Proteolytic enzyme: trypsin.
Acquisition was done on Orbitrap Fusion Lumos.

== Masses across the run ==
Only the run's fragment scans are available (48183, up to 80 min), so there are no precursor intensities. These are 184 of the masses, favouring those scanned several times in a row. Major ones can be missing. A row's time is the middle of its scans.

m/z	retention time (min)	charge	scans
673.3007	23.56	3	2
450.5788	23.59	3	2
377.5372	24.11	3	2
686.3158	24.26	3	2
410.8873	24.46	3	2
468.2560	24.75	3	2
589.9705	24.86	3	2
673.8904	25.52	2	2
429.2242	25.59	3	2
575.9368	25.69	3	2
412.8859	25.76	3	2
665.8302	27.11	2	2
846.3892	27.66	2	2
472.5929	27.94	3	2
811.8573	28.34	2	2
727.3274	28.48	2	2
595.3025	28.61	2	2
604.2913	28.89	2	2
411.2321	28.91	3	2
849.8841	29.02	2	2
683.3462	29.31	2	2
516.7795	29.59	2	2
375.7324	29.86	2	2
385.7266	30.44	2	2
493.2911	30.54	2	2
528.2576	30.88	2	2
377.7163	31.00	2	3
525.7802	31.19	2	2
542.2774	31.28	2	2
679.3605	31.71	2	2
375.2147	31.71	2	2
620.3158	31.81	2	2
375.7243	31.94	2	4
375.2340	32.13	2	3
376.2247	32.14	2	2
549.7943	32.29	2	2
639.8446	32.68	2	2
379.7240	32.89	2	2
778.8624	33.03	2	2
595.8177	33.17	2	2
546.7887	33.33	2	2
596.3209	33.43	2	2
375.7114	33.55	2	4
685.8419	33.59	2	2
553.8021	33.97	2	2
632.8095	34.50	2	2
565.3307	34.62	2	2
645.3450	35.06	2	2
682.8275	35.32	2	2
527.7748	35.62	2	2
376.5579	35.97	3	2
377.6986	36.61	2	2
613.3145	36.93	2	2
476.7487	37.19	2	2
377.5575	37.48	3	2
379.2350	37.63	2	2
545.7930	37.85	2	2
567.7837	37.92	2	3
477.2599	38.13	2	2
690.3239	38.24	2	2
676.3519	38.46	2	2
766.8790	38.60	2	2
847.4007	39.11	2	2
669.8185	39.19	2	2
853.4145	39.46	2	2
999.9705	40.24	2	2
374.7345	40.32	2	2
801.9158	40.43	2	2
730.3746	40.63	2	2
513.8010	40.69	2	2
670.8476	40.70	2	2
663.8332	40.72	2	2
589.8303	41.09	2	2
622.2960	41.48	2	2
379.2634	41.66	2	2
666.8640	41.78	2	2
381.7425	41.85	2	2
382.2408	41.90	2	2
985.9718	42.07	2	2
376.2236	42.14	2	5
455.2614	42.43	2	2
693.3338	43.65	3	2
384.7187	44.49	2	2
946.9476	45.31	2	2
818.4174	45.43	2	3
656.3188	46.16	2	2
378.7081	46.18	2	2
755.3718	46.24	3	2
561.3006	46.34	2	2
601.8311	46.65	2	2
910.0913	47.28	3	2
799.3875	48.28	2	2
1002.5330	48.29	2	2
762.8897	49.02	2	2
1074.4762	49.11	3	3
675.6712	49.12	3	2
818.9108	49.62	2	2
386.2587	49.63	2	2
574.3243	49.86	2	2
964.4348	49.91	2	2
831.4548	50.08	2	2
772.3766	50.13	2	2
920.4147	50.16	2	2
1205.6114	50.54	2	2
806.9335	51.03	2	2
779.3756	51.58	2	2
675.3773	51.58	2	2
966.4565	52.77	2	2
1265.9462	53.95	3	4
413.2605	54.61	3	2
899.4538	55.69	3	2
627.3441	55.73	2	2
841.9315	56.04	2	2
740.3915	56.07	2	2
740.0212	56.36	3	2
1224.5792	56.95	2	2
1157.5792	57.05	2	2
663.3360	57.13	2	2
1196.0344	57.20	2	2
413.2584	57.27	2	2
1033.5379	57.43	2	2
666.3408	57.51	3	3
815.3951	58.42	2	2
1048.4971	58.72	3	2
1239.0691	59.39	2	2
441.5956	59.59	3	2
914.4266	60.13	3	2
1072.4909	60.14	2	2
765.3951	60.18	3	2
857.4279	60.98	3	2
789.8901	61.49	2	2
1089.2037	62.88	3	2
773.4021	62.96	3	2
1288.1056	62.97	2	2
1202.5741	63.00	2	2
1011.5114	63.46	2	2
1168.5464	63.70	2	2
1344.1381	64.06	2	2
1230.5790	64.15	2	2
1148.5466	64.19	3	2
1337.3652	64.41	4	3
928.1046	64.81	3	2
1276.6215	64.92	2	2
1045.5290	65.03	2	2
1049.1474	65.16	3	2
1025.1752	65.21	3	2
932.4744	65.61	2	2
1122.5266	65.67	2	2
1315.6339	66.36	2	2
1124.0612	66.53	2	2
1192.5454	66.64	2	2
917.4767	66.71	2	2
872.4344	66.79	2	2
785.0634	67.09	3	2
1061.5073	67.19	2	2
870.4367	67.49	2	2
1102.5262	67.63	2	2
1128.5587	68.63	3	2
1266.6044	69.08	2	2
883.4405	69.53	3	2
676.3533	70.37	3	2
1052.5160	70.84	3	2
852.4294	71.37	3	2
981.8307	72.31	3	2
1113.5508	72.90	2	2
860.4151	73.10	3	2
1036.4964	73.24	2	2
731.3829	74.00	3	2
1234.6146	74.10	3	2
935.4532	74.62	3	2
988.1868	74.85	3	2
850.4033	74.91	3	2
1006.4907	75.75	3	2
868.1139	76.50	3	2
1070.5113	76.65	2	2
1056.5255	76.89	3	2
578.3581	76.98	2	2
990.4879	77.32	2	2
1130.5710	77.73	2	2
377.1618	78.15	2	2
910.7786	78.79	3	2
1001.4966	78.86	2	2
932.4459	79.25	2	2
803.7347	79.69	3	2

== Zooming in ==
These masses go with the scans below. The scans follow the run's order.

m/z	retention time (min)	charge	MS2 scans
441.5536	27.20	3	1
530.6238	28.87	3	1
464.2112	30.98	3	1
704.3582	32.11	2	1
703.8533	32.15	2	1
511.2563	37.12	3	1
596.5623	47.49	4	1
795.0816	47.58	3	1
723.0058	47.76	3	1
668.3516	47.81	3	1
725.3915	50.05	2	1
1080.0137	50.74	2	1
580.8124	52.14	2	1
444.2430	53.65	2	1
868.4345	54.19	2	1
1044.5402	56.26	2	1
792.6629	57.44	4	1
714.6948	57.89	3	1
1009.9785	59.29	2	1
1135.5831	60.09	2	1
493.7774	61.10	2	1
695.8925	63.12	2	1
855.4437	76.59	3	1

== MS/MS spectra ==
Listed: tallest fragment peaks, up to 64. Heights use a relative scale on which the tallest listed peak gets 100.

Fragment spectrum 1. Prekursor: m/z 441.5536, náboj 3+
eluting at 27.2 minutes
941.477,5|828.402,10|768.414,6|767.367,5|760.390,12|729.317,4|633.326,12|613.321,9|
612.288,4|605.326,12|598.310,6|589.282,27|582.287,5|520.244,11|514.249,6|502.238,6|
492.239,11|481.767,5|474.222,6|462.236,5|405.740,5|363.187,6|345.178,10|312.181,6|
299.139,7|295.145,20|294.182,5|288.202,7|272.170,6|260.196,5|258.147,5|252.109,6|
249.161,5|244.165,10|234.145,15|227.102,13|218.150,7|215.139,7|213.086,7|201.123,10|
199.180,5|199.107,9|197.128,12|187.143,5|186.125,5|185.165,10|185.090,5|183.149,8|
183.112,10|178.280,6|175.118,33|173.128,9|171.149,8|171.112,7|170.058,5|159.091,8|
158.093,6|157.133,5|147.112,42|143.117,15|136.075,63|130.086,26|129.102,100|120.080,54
Ion assignments:
* 120.08 = Imm-F
* 129.10 = y1-H2O
* 130.09 = y1-NH3
* 147.11 = y1
* 234.15 = y2
* 252.11 = b4-NH3 2+
* 295.15 = y5 2+
* 345.18 = y3-H2O
* 363.19 = y3
* 474.22 = y4-H2O
* 520.24 = b4
* 589.28 = y5
* 605.33 = a5
* 633.33 = b5
Likeliest peptide: KFDELTPEESK
Probability: 0.99
Close rivals: none in contention

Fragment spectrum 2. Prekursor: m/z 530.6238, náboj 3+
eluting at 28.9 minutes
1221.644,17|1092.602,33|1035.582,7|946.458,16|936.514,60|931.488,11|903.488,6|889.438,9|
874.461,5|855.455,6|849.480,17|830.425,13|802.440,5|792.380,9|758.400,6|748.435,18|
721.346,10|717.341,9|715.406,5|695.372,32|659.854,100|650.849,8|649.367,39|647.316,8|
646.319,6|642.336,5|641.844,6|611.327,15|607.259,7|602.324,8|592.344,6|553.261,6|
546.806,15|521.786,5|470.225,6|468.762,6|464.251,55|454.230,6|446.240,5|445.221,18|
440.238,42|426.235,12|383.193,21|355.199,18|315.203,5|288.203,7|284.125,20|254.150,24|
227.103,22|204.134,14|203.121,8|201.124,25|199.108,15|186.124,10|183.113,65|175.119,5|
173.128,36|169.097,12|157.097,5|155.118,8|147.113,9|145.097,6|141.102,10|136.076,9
Ion assignments: none
Likeliest peptide: no reliable match

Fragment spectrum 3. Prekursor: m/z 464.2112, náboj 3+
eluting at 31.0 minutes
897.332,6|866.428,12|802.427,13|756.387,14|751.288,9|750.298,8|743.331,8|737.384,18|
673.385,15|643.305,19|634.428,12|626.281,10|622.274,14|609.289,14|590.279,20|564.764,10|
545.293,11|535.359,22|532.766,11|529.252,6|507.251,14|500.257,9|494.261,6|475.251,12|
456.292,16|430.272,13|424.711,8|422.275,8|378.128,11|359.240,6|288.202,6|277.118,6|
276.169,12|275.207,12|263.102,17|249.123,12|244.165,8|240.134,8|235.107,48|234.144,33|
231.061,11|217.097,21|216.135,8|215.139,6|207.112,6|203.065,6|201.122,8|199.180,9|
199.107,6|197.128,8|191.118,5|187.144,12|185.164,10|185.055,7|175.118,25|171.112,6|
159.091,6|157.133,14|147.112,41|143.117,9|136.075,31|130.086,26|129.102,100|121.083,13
Ion assignments:
* 129.10 = y1-H2O
* 130.09 = y1-NH3
* 147.11 = y1
* 216.14 = y2-H2O
* 234.14 = y2
* 235.11 = a2
* 263.10 = b2
* 378.13 = b3
* 424.71 = y7-H2O 2+
* 475.25 = y8-CH4SO 2+
* 494.26 = y4
* 507.25 = y8 2+
* 532.77 = y9-CH4SO 2+
* 545.29 = y5-CH4SO
* 564.76 = y9 2+
* 590.28 = y10-CH4SO 2+
* 609.29 = y5
* 622.27 = y10 2+
* 673.39 = y6-CH4SO
* 737.38 = y6
* 802.43 = y7-CH4SO
* 866.43 = y7
Likeliest peptide: FDDFEKDM(+15.99)ISK
Probability: 0.99
Close rivals: none in contention

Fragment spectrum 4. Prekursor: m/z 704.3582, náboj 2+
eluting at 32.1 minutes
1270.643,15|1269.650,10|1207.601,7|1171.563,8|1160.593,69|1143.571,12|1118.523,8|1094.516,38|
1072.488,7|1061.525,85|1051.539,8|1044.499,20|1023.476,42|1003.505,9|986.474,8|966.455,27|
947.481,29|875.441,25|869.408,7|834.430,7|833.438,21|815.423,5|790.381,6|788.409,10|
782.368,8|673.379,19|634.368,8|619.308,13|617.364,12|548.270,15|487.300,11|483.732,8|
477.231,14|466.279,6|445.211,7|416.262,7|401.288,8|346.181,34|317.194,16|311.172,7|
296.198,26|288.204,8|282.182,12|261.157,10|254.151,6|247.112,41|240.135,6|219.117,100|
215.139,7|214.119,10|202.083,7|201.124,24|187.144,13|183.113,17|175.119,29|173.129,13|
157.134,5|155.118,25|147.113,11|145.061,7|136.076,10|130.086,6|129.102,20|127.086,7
Ion assignments:
* 175.12 = y1
* 183.11 = b2-CH4SO
* 214.12 = int. VN
* 219.12 = a2
* 247.11 = b2
* 282.18 = b3-CH4SO
* 288.20 = y2
* 346.18 = b3
* 401.29 = y3
* 617.36 = y5
* 815.42 = y7-H2O
* 833.44 = y7
* 947.48 = y8
* 1044.50 = y9-NH3
* 1061.53 = y9
* 1143.57 = y10-NH3
* 1160.59 = y10
Likeliest peptide: M(+15.99)VVNNESSEIIR as its M+1 isotope
Probability: 0.90
Close rivals: none in contention

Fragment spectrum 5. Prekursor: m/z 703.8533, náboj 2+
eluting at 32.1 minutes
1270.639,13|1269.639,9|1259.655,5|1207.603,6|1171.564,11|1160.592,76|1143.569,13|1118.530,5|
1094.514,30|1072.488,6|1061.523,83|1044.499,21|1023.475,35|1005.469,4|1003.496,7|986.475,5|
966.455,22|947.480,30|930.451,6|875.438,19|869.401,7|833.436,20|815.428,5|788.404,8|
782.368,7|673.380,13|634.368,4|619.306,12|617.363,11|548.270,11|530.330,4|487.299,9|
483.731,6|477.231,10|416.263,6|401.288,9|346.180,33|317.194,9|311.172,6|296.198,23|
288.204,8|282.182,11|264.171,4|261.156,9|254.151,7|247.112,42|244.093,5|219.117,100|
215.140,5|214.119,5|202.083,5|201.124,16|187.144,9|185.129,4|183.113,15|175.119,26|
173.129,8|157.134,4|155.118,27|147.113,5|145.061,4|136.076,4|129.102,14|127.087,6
Ion assignments:
* 175.12 = y1
* 183.11 = b2-CH4SO
* 214.12 = int. VN
* 219.12 = a2
* 244.09 = int. NE
* 247.11 = b2
* 282.18 = b3-CH4SO
* 288.20 = y2
* 346.18 = b3
* 401.29 = y3
* 530.33 = y4
* 617.36 = y5
* 815.43 = y7-H2O
* 833.44 = y7
* 930.45 = y8-NH3
* 947.48 = y8
* 1044.50 = y9-NH3
* 1061.52 = y9
* 1143.57 = y10-NH3
* 1160.59 = y10
* 1259.66 = y11
Likeliest peptide: M(+15.99)VVNNESSEIIR
Probability: 0.99
Close rivals: none in contention

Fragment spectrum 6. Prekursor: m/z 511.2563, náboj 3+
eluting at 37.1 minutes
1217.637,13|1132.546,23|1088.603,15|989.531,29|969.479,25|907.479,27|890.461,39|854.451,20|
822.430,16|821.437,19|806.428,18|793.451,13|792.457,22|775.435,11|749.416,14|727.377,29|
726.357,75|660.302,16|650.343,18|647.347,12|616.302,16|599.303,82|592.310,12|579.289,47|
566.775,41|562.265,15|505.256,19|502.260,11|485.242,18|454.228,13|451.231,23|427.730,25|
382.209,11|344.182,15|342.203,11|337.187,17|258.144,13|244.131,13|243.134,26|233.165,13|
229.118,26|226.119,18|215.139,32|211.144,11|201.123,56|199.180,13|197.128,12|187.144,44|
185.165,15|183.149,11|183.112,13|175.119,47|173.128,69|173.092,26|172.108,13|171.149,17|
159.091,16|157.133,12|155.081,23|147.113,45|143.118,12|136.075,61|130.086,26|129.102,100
Ion assignments:
* 136.08 = Imm-Y
* 172.11 = a2
* 175.12 = y1
* 226.12 = y3 2+
* 382.21 = b4-H2O
* 427.73 = y6 2+
* 451.23 = y3
* 485.24 = y7 2+
* 505.26 = prec-H2O 3+
* 562.27 = y4-NH3
* 566.78 = y8 2+
* 579.29 = y4
* 660.30 = b6-H2O
* 726.36 = y5
* 854.45 = y6
* 969.48 = y7
* 1132.55 = y8
Likeliest peptide: QATVYDKFQFER
Probability: 0.99
Close rivals: none in contention

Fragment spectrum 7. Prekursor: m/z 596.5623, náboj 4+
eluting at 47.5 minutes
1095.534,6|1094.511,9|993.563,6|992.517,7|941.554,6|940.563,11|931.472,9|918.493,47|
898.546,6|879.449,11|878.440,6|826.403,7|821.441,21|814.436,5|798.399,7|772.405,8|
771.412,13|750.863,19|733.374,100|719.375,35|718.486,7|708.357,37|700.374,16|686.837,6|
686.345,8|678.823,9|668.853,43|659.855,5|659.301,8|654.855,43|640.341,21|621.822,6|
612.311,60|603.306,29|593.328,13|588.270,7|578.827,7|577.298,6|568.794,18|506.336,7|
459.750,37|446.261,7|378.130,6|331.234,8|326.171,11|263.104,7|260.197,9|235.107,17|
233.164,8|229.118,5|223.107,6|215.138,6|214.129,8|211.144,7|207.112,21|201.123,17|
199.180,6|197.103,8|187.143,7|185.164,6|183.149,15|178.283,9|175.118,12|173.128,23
Ion assignments:
* 173.13 = int. SL-CO
* 183.15 = int. PL-CO
* 187.14 = int. TI-CO
* 197.10 = b2-NH3
* 201.12 = int. SL
* 211.14 = int. PL
* 214.13 = b2
* 215.14 = int. TI
* 229.12 = int. ID
* 235.11 = int. DF-CO
* 260.20 = y2
* 263.10 = int. DF
* 326.17 = int. PLD
* 331.23 = y3
* 378.13 = int. DFD
* 446.26 = y4
* 459.75 = y8 2+
* 568.79 = b11 2+
* 588.27 = int. PLDFD
* 593.33 = y5
* 603.31 = b12-H2O 2+
* 612.31 = b12 2+
* 640.34 = b6
* 659.30 = int. PLDFDA
* 668.85 = b13 2+
* 708.36 = y6
* 733.37 = b14 2+
* 821.44 = y7
* 918.49 = y8
Likeliest peptide: GRPTIDGRPGESLEPLDFDALK
Probability: 0.99
Close rivals: none in contention

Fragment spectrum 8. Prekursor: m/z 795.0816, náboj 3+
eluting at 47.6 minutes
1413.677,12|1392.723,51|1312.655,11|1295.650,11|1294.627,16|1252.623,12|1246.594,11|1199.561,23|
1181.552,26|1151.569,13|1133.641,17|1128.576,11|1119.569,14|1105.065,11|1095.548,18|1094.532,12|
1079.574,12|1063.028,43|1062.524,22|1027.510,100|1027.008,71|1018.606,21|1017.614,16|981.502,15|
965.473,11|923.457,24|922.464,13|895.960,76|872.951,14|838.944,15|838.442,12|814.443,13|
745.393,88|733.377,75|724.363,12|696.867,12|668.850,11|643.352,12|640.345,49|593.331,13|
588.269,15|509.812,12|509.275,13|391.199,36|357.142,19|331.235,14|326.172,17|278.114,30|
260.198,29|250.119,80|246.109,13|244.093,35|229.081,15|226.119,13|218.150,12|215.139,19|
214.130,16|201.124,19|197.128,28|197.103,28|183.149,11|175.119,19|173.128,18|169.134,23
Same neutral mass as scan 7, in a different charge state and at about the same time. Recurring here: that scan's b2, b6, b13 2+, b14 2+, y2, y3 and y5.
Ion assignments:
* 197.10 = b2-NH3
* 214.13 = b2
* 260.20 = y2
* 326.17 = int. PLD
* 331.24 = y3
* 588.27 = int. PLDFD
* 593.33 = y5
* 640.35 = b6
* 668.85 = b13 2+
* 724.36 = b14-H2O 2+
* 733.38 = b14 2+
* 838.44 = b16 2+
* 838.94 = b16 2+ isotope
* 895.96 = b17 2+
* 1027.01 = b19 2+
* 1027.51 = b19 2+ isotope
* 1062.52 = b20 2+
* 1063.03 = b20 2+ isotope
* 1119.57 = b11-NH3
Likeliest peptide: GRPTIDGRPGESLEPLDFDALK
Probability: 0.90
Close rivals: none in contention

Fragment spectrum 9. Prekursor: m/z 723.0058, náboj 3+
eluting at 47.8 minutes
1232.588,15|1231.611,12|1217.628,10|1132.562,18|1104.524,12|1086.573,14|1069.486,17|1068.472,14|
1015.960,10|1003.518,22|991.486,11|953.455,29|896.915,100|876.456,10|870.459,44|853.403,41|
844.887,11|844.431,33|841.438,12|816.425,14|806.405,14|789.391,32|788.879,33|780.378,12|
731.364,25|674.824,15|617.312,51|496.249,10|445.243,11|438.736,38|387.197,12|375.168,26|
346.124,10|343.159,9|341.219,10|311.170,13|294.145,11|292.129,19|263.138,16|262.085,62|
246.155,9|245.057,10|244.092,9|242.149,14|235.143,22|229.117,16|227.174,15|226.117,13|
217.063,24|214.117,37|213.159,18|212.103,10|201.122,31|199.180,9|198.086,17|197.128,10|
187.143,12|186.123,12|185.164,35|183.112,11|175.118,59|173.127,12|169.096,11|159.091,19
Ion assignments:
* 173.13 = int. LS-CO
* 175.12 = y1
* 183.11 = int. LS-H2O
* 198.09 = b2-CH4SO
* 201.12 = int. LS
* 229.12 = int. EV
* 235.14 = int. YV-CO
* 245.06 = b2-NH3
* 262.09 = b2
* 263.14 = int. YV
* 311.17 = b3-CH4SO
* 346.12 = int. SEE
* 375.17 = b3
* 387.20 = y3
* 438.74 = y7 2+
* 496.25 = y8 2+
* 617.31 = y10 2+
* 674.82 = y11 2+
* 788.88 = y13 2+
* 844.89 = y14-NH3 2+
* 853.40 = y14 2+
* 876.46 = y7
* 896.92 = y15 2+
* 953.46 = y16 2+
* 991.49 = y8
Likeliest peptide: M(+15.99)NLSEEVDLEDYVARPDR
Probability: 0.99
Close rivals: none in contention

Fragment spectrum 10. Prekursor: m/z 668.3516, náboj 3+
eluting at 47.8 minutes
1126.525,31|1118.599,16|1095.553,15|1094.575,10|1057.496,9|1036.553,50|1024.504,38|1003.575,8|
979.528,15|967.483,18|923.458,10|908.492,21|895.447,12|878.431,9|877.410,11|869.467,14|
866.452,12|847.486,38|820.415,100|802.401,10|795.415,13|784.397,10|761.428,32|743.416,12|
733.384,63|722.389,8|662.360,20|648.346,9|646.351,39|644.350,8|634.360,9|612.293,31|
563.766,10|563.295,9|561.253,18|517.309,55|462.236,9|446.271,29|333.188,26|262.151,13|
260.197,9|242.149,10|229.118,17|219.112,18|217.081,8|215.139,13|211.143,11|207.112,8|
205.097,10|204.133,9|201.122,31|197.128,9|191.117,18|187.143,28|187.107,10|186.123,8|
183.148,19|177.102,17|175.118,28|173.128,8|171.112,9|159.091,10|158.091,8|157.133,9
Ion assignments:
* 158.09 = y1-NH3
* 171.11 = b2
* 175.12 = y1
* 177.10 = int. GF-CO
* 187.11 = int. SV
* 191.12 = int. FA-CO
* 205.10 = int. GF
* 217.08 = int. SE
* 219.11 = int. FA
* 242.15 = b3
* 262.15 = y2
* 333.19 = y3
* 446.27 = y4
* 517.31 = y5
* 563.30 = b6
* 644.35 = b7-H2O
* 646.35 = y6
* 662.36 = b7
* 733.38 = y7
* 743.42 = b8-H2O
* 761.43 = b8
* 802.40 = y8-H2O
* 820.42 = y8
* 908.49 = b9
* 967.48 = y9
* 979.53 = b10
* 1024.50 = y10
* 1036.55 = b11
Likeliest peptide: IGAPHSVVFAGFSSEALASR
Probability: 0.99
Close rivals: none in contention

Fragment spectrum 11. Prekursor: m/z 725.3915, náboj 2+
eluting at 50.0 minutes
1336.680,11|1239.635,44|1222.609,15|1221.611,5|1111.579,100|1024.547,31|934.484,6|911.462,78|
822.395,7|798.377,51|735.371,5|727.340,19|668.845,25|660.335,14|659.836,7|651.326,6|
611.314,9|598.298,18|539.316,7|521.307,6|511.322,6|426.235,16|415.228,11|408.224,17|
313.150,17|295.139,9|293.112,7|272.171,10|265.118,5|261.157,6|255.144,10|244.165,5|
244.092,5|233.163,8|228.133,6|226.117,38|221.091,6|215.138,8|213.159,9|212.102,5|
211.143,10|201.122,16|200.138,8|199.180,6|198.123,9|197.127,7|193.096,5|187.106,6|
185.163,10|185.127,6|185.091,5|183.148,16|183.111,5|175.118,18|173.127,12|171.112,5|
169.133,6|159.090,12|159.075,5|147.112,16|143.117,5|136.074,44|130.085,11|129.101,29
Ion assignments:
* 136.07 = Imm-Y
* 173.13 = int. SI-CO
* 175.12 = y1
* 183.11 = int. SI-H2O
* 183.15 = a2
* 185.13 = int. LA
* 198.12 = int. PQ-CO
* 201.12 = int. SI
* 211.14 = b2
* 226.12 = int. PQ
* 255.14 = y2-NH3
* 265.12 = int. EY-CO
* 272.17 = y2
* 293.11 = int. EY
* 295.14 = int. PQS-H2O
* 313.15 = int. PQS
* 408.22 = b4-H2O
* 426.24 = b4
* 511.32 = a5
* 521.31 = b5-H2O
* 539.32 = b5
* 598.30 = y4
* 611.31 = y10-H2O 2+
* 659.84 = y11-H2O 2+
* 660.34 = y11-NH3 2+
* 668.85 = y11 2+
* 727.34 = y5
* 798.38 = y6
* 911.46 = y7
* 1024.55 = y8
* 1111.58 = y9
* 1221.61 = y10-H2O
* 1222.61 = y10-NH3
* 1239.64 = y10
* 1336.68 = y11
Likeliest peptide: IPQSILAEYYPR
Probability: 0.99
Close rivals: none in contention

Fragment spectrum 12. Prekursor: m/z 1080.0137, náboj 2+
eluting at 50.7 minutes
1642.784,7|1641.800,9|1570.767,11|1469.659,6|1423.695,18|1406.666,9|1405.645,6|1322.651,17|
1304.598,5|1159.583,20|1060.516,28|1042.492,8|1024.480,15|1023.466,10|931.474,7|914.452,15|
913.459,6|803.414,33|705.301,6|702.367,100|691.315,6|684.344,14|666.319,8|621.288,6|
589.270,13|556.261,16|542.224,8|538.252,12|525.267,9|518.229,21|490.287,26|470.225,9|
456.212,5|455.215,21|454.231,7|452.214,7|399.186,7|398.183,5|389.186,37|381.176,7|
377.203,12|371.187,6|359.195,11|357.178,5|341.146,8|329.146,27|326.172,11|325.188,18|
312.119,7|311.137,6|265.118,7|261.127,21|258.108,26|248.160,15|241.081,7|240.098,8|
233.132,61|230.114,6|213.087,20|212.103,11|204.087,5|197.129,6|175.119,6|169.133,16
Ion assignments:
* 197.13 = b2-CH4SO
* 212.10 = int. QT-H2O
* 213.09 = int. PD
* 230.11 = int. QT
* 233.13 = a2
* 240.10 = int. QE-H2O
* 248.16 = y2
* 258.11 = int. QE
* 261.13 = b2
* 265.12 = int. TY
* 311.14 = int. QEA-H2O
* 325.19 = b3-CH4SO
* 326.17 = int. PDL
* 329.15 = int. QEA
* 357.18 = int. VEQ
* 359.20 = y3-H2O
* 377.20 = y3
* 389.19 = b3
* 454.23 = b4-CH4SO
* 455.22 = int. PDLE
* 456.21 = int. EQTP
* 490.29 = y4
* 518.23 = b4
* 525.27 = b5-CH4SO
* 556.26 = int. PDLET
* 589.27 = b5
* 702.37 = y6
* 803.41 = y7
* 913.46 = y8-H2O
* 914.45 = y8-NH3
* 931.47 = y8
* 1060.52 = y9
* 1159.58 = y10
* 1322.65 = y11
* 1406.67 = y12-NH3
* 1423.70 = y12
* 1570.77 = y13
* 1641.80 = y14
Likeliest peptide: M(+15.99)IQEAFTYVEQTPDLETK
Probability: 0.99
Close rivals: none in contention

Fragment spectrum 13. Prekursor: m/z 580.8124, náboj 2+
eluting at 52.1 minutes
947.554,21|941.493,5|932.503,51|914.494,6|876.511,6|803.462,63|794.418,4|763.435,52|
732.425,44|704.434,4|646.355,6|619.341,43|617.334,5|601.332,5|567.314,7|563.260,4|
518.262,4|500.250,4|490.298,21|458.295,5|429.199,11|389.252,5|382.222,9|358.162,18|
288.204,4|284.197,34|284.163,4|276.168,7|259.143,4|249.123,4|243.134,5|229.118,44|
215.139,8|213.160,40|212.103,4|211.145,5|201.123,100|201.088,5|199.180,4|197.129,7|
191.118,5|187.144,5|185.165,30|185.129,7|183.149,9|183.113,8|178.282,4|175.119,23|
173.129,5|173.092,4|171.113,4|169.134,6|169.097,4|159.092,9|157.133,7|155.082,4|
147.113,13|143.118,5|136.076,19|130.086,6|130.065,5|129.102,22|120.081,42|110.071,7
Ion assignments:
* 157.13 = int. AL-CO
* 173.09 = int. EA-CO
* 175.12 = y1
* 185.13 = int. AL
* 187.14 = int. TL-CO
* 197.13 = int. TL-H2O
* 201.09 = int. EA
* 201.12 = a2
* 215.14 = int. TL
* 229.12 = b2
* 243.13 = int. LE
* 259.14 = y2-NH3
* 276.17 = y2
* 358.16 = b3
* 389.25 = y3
* 429.20 = b4
* 490.30 = y4
* 601.33 = y5-H2O
* 619.34 = y5
* 732.43 = y6
* 803.46 = y7
* 914.49 = y8-H2O
* 932.50 = y8
Likeliest peptide: DLEALETLTR
Probability: 0.99
Close rivals: none in contention

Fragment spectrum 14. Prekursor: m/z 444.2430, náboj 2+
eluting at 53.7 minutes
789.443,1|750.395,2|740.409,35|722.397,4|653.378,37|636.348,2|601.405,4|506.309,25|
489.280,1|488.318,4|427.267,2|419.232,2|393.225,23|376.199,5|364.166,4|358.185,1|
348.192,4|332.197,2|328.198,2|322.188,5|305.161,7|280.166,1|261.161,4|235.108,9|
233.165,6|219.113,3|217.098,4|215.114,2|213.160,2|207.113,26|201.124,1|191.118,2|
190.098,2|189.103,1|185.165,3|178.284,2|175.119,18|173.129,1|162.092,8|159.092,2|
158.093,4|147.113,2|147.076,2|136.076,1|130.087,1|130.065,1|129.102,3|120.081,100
Ion assignments:
* 120.08 = Imm-F
* 158.09 = y1-NH3
* 175.12 = y1
* 191.12 = int. AF-CO
* 207.11 = a2
* 217.10 = b2-H2O
* 219.11 = int. AF
* 233.17 = int. FL-CO
* 235.11 = b2
* 261.16 = int. FL
* 305.16 = y2-NH3
* 322.19 = y2
* 332.20 = int. FLA
* 348.19 = int. SFL
* 364.17 = b3-H2O
* 376.20 = y3-NH3
* 393.23 = y3
* 419.23 = int. SFLA
* 489.28 = y4-NH3
* 506.31 = y4
* 636.35 = y5-NH3
* 653.38 = y5
* 722.40 = y6-H2O
* 740.41 = y6
Likeliest peptide: FSFLAFR
Probability: 0.99
Close rivals: none in contention

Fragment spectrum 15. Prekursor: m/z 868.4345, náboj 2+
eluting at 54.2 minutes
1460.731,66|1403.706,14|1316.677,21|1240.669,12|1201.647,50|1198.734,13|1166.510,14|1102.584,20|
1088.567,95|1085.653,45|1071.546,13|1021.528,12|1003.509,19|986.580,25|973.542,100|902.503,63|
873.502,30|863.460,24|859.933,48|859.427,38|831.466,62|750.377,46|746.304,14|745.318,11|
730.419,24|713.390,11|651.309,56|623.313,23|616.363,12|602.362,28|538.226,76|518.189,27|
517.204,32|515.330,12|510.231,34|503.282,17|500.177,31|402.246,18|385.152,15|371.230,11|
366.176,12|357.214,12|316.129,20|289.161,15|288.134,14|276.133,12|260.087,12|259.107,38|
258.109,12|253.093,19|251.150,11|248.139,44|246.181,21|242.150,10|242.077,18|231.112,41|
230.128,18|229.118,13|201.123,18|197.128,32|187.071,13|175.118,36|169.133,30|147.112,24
Ion assignments:
* 175.12 = y1
* 187.07 = int. DA
* 201.12 = int. SL
* 229.12 = int. DL
* 242.08 = int. GSD-H2O
* 248.14 = a2
* 258.11 = int. DAA
* 259.11 = b2-NH3
* 260.09 = int. GSD
* 276.13 = b2
* 289.16 = y2
* 316.13 = b3-NH3
* 402.25 = y3
* 515.33 = y4
* 517.20 = b5-H2O
* 518.19 = b5-NH3
* 602.36 = y5
* 713.39 = y6-NH3
* 730.42 = y6
* 745.32 = b7-H2O
* 746.30 = b7-NH3
* 831.47 = y7
* 859.43 = prec-H2O 2+
* 859.93 = prec-H2O 2+ isotope
* 902.50 = y8
* 973.54 = y9
* 1071.55 = y10-NH3
* 1088.57 = y10
* 1201.65 = y11
* 1316.68 = y12
* 1403.71 = y13
* 1460.73 = y14
Likeliest peptide: QFGSDLDAATQSLLNR
Probability: 0.99
Close rivals: none in contention

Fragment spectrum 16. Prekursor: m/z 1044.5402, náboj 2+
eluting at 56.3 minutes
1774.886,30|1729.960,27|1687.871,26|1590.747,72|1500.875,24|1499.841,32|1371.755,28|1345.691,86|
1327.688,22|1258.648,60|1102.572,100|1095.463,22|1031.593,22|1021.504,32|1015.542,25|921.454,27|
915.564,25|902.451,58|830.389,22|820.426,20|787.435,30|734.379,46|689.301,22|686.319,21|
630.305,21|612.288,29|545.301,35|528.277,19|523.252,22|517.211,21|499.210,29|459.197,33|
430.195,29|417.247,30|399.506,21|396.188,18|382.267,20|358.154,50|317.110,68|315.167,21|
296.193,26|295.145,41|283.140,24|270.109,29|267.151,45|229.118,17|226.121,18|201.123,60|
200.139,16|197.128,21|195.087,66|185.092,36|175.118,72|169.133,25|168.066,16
Ion assignments:
* 200.14 = y2-H2O
* 201.12 = b2
* 296.19 = b3-H2O
* 315.17 = int. ISGG
* 317.11 = int. SGGD
* 417.25 = y4
* 528.28 = y5-NH3
* 545.30 = y5
* 612.29 = b7-H2O
* 630.31 = b7
* 787.44 = y7
* 902.45 = y8
* 1015.54 = y9
* 1102.57 = y10
* 1258.65 = y12
* 1327.69 = y13-H2O
* 1345.69 = y13
* 1687.87 = y17
* 1774.89 = y18
Likeliest peptide: LSISGGDISGVSIDELQQAAK
Probability: 0.90
Close rivals: none in contention

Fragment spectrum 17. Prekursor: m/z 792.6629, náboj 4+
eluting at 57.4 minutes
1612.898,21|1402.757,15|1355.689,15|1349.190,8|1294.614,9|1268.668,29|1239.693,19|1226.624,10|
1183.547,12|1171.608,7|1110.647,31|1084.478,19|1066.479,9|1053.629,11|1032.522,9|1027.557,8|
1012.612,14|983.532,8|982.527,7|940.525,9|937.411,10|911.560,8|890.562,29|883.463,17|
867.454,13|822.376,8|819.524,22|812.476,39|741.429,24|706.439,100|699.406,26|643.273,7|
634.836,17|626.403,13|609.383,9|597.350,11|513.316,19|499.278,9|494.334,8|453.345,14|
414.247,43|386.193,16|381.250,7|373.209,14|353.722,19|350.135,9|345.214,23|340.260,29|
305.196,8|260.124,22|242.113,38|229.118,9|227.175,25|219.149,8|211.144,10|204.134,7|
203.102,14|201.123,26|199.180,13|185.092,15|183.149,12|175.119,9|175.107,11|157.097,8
Ion assignments:
* 175.12 = y1
* 305.20 = y5 2+
* 345.21 = y6-NH3 2+
* 350.14 = int. YEG
* 353.72 = y6 2+
* 609.38 = y5
* 706.44 = y6
* 819.52 = y7
* 890.56 = y8
* 1053.63 = y9
* 1110.65 = y10
* 1226.62 = y23 2+
* 1239.69 = y11
* 1402.76 = y12
* 1612.90 = y14
Likeliest peptide: N(+0.98)TGIVLDSGDGVSHTVPIYEGYALPHAILR as its M+2 isotope
Probability: 0.75
Close rivals: NTGIVLDSGDGVSHTVPIYEGYALPHAILR as its M+3 isotope - 0.10
The 1 Da shift has two readings: isotope or deamidation.

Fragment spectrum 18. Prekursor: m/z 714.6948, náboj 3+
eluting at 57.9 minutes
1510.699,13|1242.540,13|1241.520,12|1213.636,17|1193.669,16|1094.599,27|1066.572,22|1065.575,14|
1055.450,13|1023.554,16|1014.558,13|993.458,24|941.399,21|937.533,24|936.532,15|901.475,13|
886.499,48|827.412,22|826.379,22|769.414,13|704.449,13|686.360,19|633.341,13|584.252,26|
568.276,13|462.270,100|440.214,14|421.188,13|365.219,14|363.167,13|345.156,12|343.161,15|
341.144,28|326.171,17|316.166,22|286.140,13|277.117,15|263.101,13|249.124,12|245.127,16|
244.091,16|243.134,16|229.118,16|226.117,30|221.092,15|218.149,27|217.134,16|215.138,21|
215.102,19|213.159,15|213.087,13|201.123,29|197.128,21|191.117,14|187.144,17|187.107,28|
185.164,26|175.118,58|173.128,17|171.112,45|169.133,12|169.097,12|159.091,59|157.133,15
Ion assignments:
* 159.09 = Imm-W
* 171.11 = b2
* 201.12 = y2-NH3
* 218.15 = y2
* 244.09 = int. ADG
* 286.14 = b3
* 316.17 = int. PFA
* 326.17 = int. PDL
* 343.16 = b4
* 345.16 = int. GTW
* 365.22 = y3
* 462.27 = y4
* 769.41 = y14 2+
* 886.50 = y8
* 1023.55 = y9
* 1094.60 = y10
* 1193.67 = y11
Likeliest peptide: VADGFDGTWVAHPDLVPFAK
Probability: 0.99
Close rivals: none in contention

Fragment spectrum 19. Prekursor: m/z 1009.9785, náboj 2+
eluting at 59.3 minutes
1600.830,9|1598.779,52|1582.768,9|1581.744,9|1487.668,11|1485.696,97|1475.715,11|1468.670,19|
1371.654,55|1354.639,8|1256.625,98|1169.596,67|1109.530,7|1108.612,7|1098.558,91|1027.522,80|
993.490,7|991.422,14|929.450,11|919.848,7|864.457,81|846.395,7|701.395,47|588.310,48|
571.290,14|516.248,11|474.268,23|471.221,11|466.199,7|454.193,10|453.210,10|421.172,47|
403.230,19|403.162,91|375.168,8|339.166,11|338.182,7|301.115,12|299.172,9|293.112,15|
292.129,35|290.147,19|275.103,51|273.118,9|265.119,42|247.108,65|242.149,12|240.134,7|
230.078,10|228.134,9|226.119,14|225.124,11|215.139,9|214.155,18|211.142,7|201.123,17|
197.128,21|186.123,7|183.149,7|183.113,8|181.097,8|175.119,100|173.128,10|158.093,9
Ion assignments:
* 158.09 = y1-NH3
* 175.12 = y1
* 214.16 = int. QL-CO
* 228.13 = int. LN
* 230.08 = int. ND
* 242.15 = int. QL
* 265.12 = a2
* 273.12 = y2-NH3
* 275.10 = b2-H2O
* 290.15 = y2
* 292.13 = int. YQ
* 293.11 = b2
* 299.17 = int. LNA
* 403.16 = b3-H2O
* 403.23 = y3
* 421.17 = b3
* 471.22 = int. QLND
* 474.27 = y4
* 516.25 = b4-H2O
* 588.31 = y5
* 701.40 = y6
* 864.46 = y7
* 1027.52 = y8
* 1098.56 = y9
* 1169.60 = y10
* 1256.63 = y11
* 1354.64 = y12-NH3
* 1371.65 = y12
* 1468.67 = y13-NH3
* 1485.70 = y13
* 1581.74 = y14-NH3
* 1598.78 = y14
Likeliest peptide: EYQLNDSAAYYLNALDR
Probability: 0.99
Close rivals: none in contention

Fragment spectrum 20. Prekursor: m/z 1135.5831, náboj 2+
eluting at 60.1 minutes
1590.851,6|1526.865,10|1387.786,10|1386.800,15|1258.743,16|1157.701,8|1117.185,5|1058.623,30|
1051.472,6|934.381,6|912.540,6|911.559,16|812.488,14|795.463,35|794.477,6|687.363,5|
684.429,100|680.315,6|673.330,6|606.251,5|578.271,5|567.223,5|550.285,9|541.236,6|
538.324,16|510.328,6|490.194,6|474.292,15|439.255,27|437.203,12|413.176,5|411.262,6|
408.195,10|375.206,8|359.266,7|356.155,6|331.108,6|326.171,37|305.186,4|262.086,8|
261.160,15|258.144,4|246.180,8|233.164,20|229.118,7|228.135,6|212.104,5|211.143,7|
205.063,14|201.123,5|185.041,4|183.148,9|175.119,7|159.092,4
Ion assignments:
* 183.15 = int. PL-CO
* 201.12 = int. TV
* 205.06 = int. M(+15.99)G
* 211.14 = int. PL
* 228.14 = int. VQ
* 229.12 = int. LD
* 233.16 = a2
* 246.18 = y2
* 261.16 = b2
* 262.09 = int. M(+15.99)GG
* 326.17 = int. PLD
* 359.27 = y3
* 375.21 = int. FVQ
* 408.20 = b3
* 439.26 = int. PLDL
* 474.29 = y4
* 538.32 = int. PLDLV
* 673.33 = b8-CH4SO
* 684.43 = y6
* 794.48 = y7-H2O
* 795.46 = y7-NH3
* 812.49 = y7
* 911.56 = y8
* 1058.62 = y9
* 1157.70 = y10
* 1258.74 = y11
* 1386.80 = y13
* 1526.87 = y15-CH4SO
* 1590.85 = y15
Likeliest peptide: FIM(+15.99)GGSAGM(+15.99)GATVFVQPLDLVK
Probability: 0.99
Close rivals: none in contention

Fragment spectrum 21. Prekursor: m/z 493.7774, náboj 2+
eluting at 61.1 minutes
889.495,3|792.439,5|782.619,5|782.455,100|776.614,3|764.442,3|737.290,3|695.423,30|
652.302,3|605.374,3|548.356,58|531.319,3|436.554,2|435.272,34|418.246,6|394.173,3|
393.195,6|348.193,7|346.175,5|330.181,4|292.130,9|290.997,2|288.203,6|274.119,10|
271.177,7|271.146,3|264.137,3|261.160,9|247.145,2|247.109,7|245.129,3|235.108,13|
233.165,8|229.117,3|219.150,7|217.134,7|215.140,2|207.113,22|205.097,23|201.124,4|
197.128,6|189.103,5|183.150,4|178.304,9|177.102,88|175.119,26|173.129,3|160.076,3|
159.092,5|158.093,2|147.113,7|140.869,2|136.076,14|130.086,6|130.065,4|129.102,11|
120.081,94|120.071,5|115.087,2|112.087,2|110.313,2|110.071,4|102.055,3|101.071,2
Ion assignments:
* 112.09 = Imm-R-NH3
* 120.08 = Imm-F
* 158.09 = y1-NH3
* 175.12 = y1
* 177.10 = a2
* 205.10 = b2
* 207.11 = int. FS-CO
* 233.17 = int. FL-CO
* 235.11 = int. FS
* 261.16 = int. FL
* 264.14 = a3
* 271.18 = y2-NH3
* 274.12 = b3-H2O
* 288.20 = y2
* 292.13 = b3
* 330.18 = int. SFL-H2O
* 348.19 = int. SFL
* 418.25 = y3-NH3
* 435.27 = y3
* 548.36 = y4
* 695.42 = y5
* 764.44 = y6-H2O
* 782.46 = y6
Likeliest peptide: GFSFLFLR
Probability: 0.95
Close rivals: none in contention

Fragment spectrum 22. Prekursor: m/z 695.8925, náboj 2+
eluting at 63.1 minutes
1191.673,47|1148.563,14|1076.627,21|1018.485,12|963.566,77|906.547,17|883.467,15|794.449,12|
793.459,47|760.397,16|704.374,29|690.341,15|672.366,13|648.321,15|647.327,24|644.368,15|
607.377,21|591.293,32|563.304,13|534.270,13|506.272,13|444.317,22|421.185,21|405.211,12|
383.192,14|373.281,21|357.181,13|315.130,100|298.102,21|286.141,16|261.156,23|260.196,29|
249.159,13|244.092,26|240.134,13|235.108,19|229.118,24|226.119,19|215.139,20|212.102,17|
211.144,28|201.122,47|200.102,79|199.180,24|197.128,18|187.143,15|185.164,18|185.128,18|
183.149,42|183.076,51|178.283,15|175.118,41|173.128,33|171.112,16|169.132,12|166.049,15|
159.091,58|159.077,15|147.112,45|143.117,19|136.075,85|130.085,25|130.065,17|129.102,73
Ion assignments:
* 129.10 = y1-H2O
* 130.09 = y1-NH3
* 136.08 = Imm-Y
* 143.12 = int. IG-CO
* 147.11 = y1
* 159.09 = Imm-W
* 171.11 = int. IG
* 183.08 = b2-NH3
* 185.13 = int. AI
* 200.10 = b2
* 201.12 = int. DI-CO
* 229.12 = int. DI
* 235.11 = int. YA
* 244.09 = int. QD
* 260.20 = y2
* 286.14 = int. DIG
* 298.10 = b3-NH3
* 315.13 = b3
* 373.28 = y3
* 421.19 = int. WYA
* 444.32 = y4
* 534.27 = int. IWYA
* 607.38 = y5
* 793.46 = y6
* 906.55 = y7
* 963.57 = y8
* 1191.67 = y10
Likeliest peptide: AQDIGIWYAILK
Probability: 0.99
Close rivals: none in contention

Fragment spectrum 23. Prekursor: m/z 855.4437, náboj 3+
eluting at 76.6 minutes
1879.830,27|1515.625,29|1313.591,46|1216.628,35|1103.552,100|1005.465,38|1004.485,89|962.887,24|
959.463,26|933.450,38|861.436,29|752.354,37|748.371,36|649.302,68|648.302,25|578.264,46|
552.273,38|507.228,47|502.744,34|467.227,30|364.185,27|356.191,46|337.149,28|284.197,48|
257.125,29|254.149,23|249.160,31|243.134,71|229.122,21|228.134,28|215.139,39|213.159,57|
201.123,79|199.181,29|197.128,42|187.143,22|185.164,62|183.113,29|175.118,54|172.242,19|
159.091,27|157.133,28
Ion assignments: none
Likeliest peptide: no confident match

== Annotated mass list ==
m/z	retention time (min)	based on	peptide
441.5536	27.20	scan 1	KFDELTPEESK
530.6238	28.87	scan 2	not assigned
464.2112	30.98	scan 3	FDDFEKDM(+15.99)ISK
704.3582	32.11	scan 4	M(+15.99)VVNNESSEIIR as its M+1 isotope
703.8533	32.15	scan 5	M(+15.99)VVNNESSEIIR
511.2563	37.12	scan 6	QATVYDKFQFER
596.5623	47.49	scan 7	GRPTIDGRPGESLEPLDFDALK
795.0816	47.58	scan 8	GRPTIDGRPGESLEPLDFDALK
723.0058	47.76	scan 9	M(+15.99)NLSEEVDLEDYVARPDR
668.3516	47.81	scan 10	IGAPHSVVFAGFSSEALASR
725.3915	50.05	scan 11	IPQSILAEYYPR
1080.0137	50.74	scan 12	M(+15.99)IQEAFTYVEQTPDLETK
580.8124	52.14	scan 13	DLEALETLTR
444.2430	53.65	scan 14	FSFLAFR
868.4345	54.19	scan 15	QFGSDLDAATQSLLNR
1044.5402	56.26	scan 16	LSISGGDISGVSIDELQQAAK
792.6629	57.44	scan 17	N(+0.98)TGIVLDSGDGVSHTVPIYEGYALPHAILR as its M+2 isotope (uncertain)
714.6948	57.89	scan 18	VADGFDGTWVAHPDLVPFAK
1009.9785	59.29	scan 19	EYQLNDSAAYYLNALDR
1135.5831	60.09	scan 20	FIM(+15.99)GGSAGM(+15.99)GATVFVQPLDLVK
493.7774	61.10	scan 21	GFSFLFLR
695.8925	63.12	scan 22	AQDIGIWYAILK
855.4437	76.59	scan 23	not assigned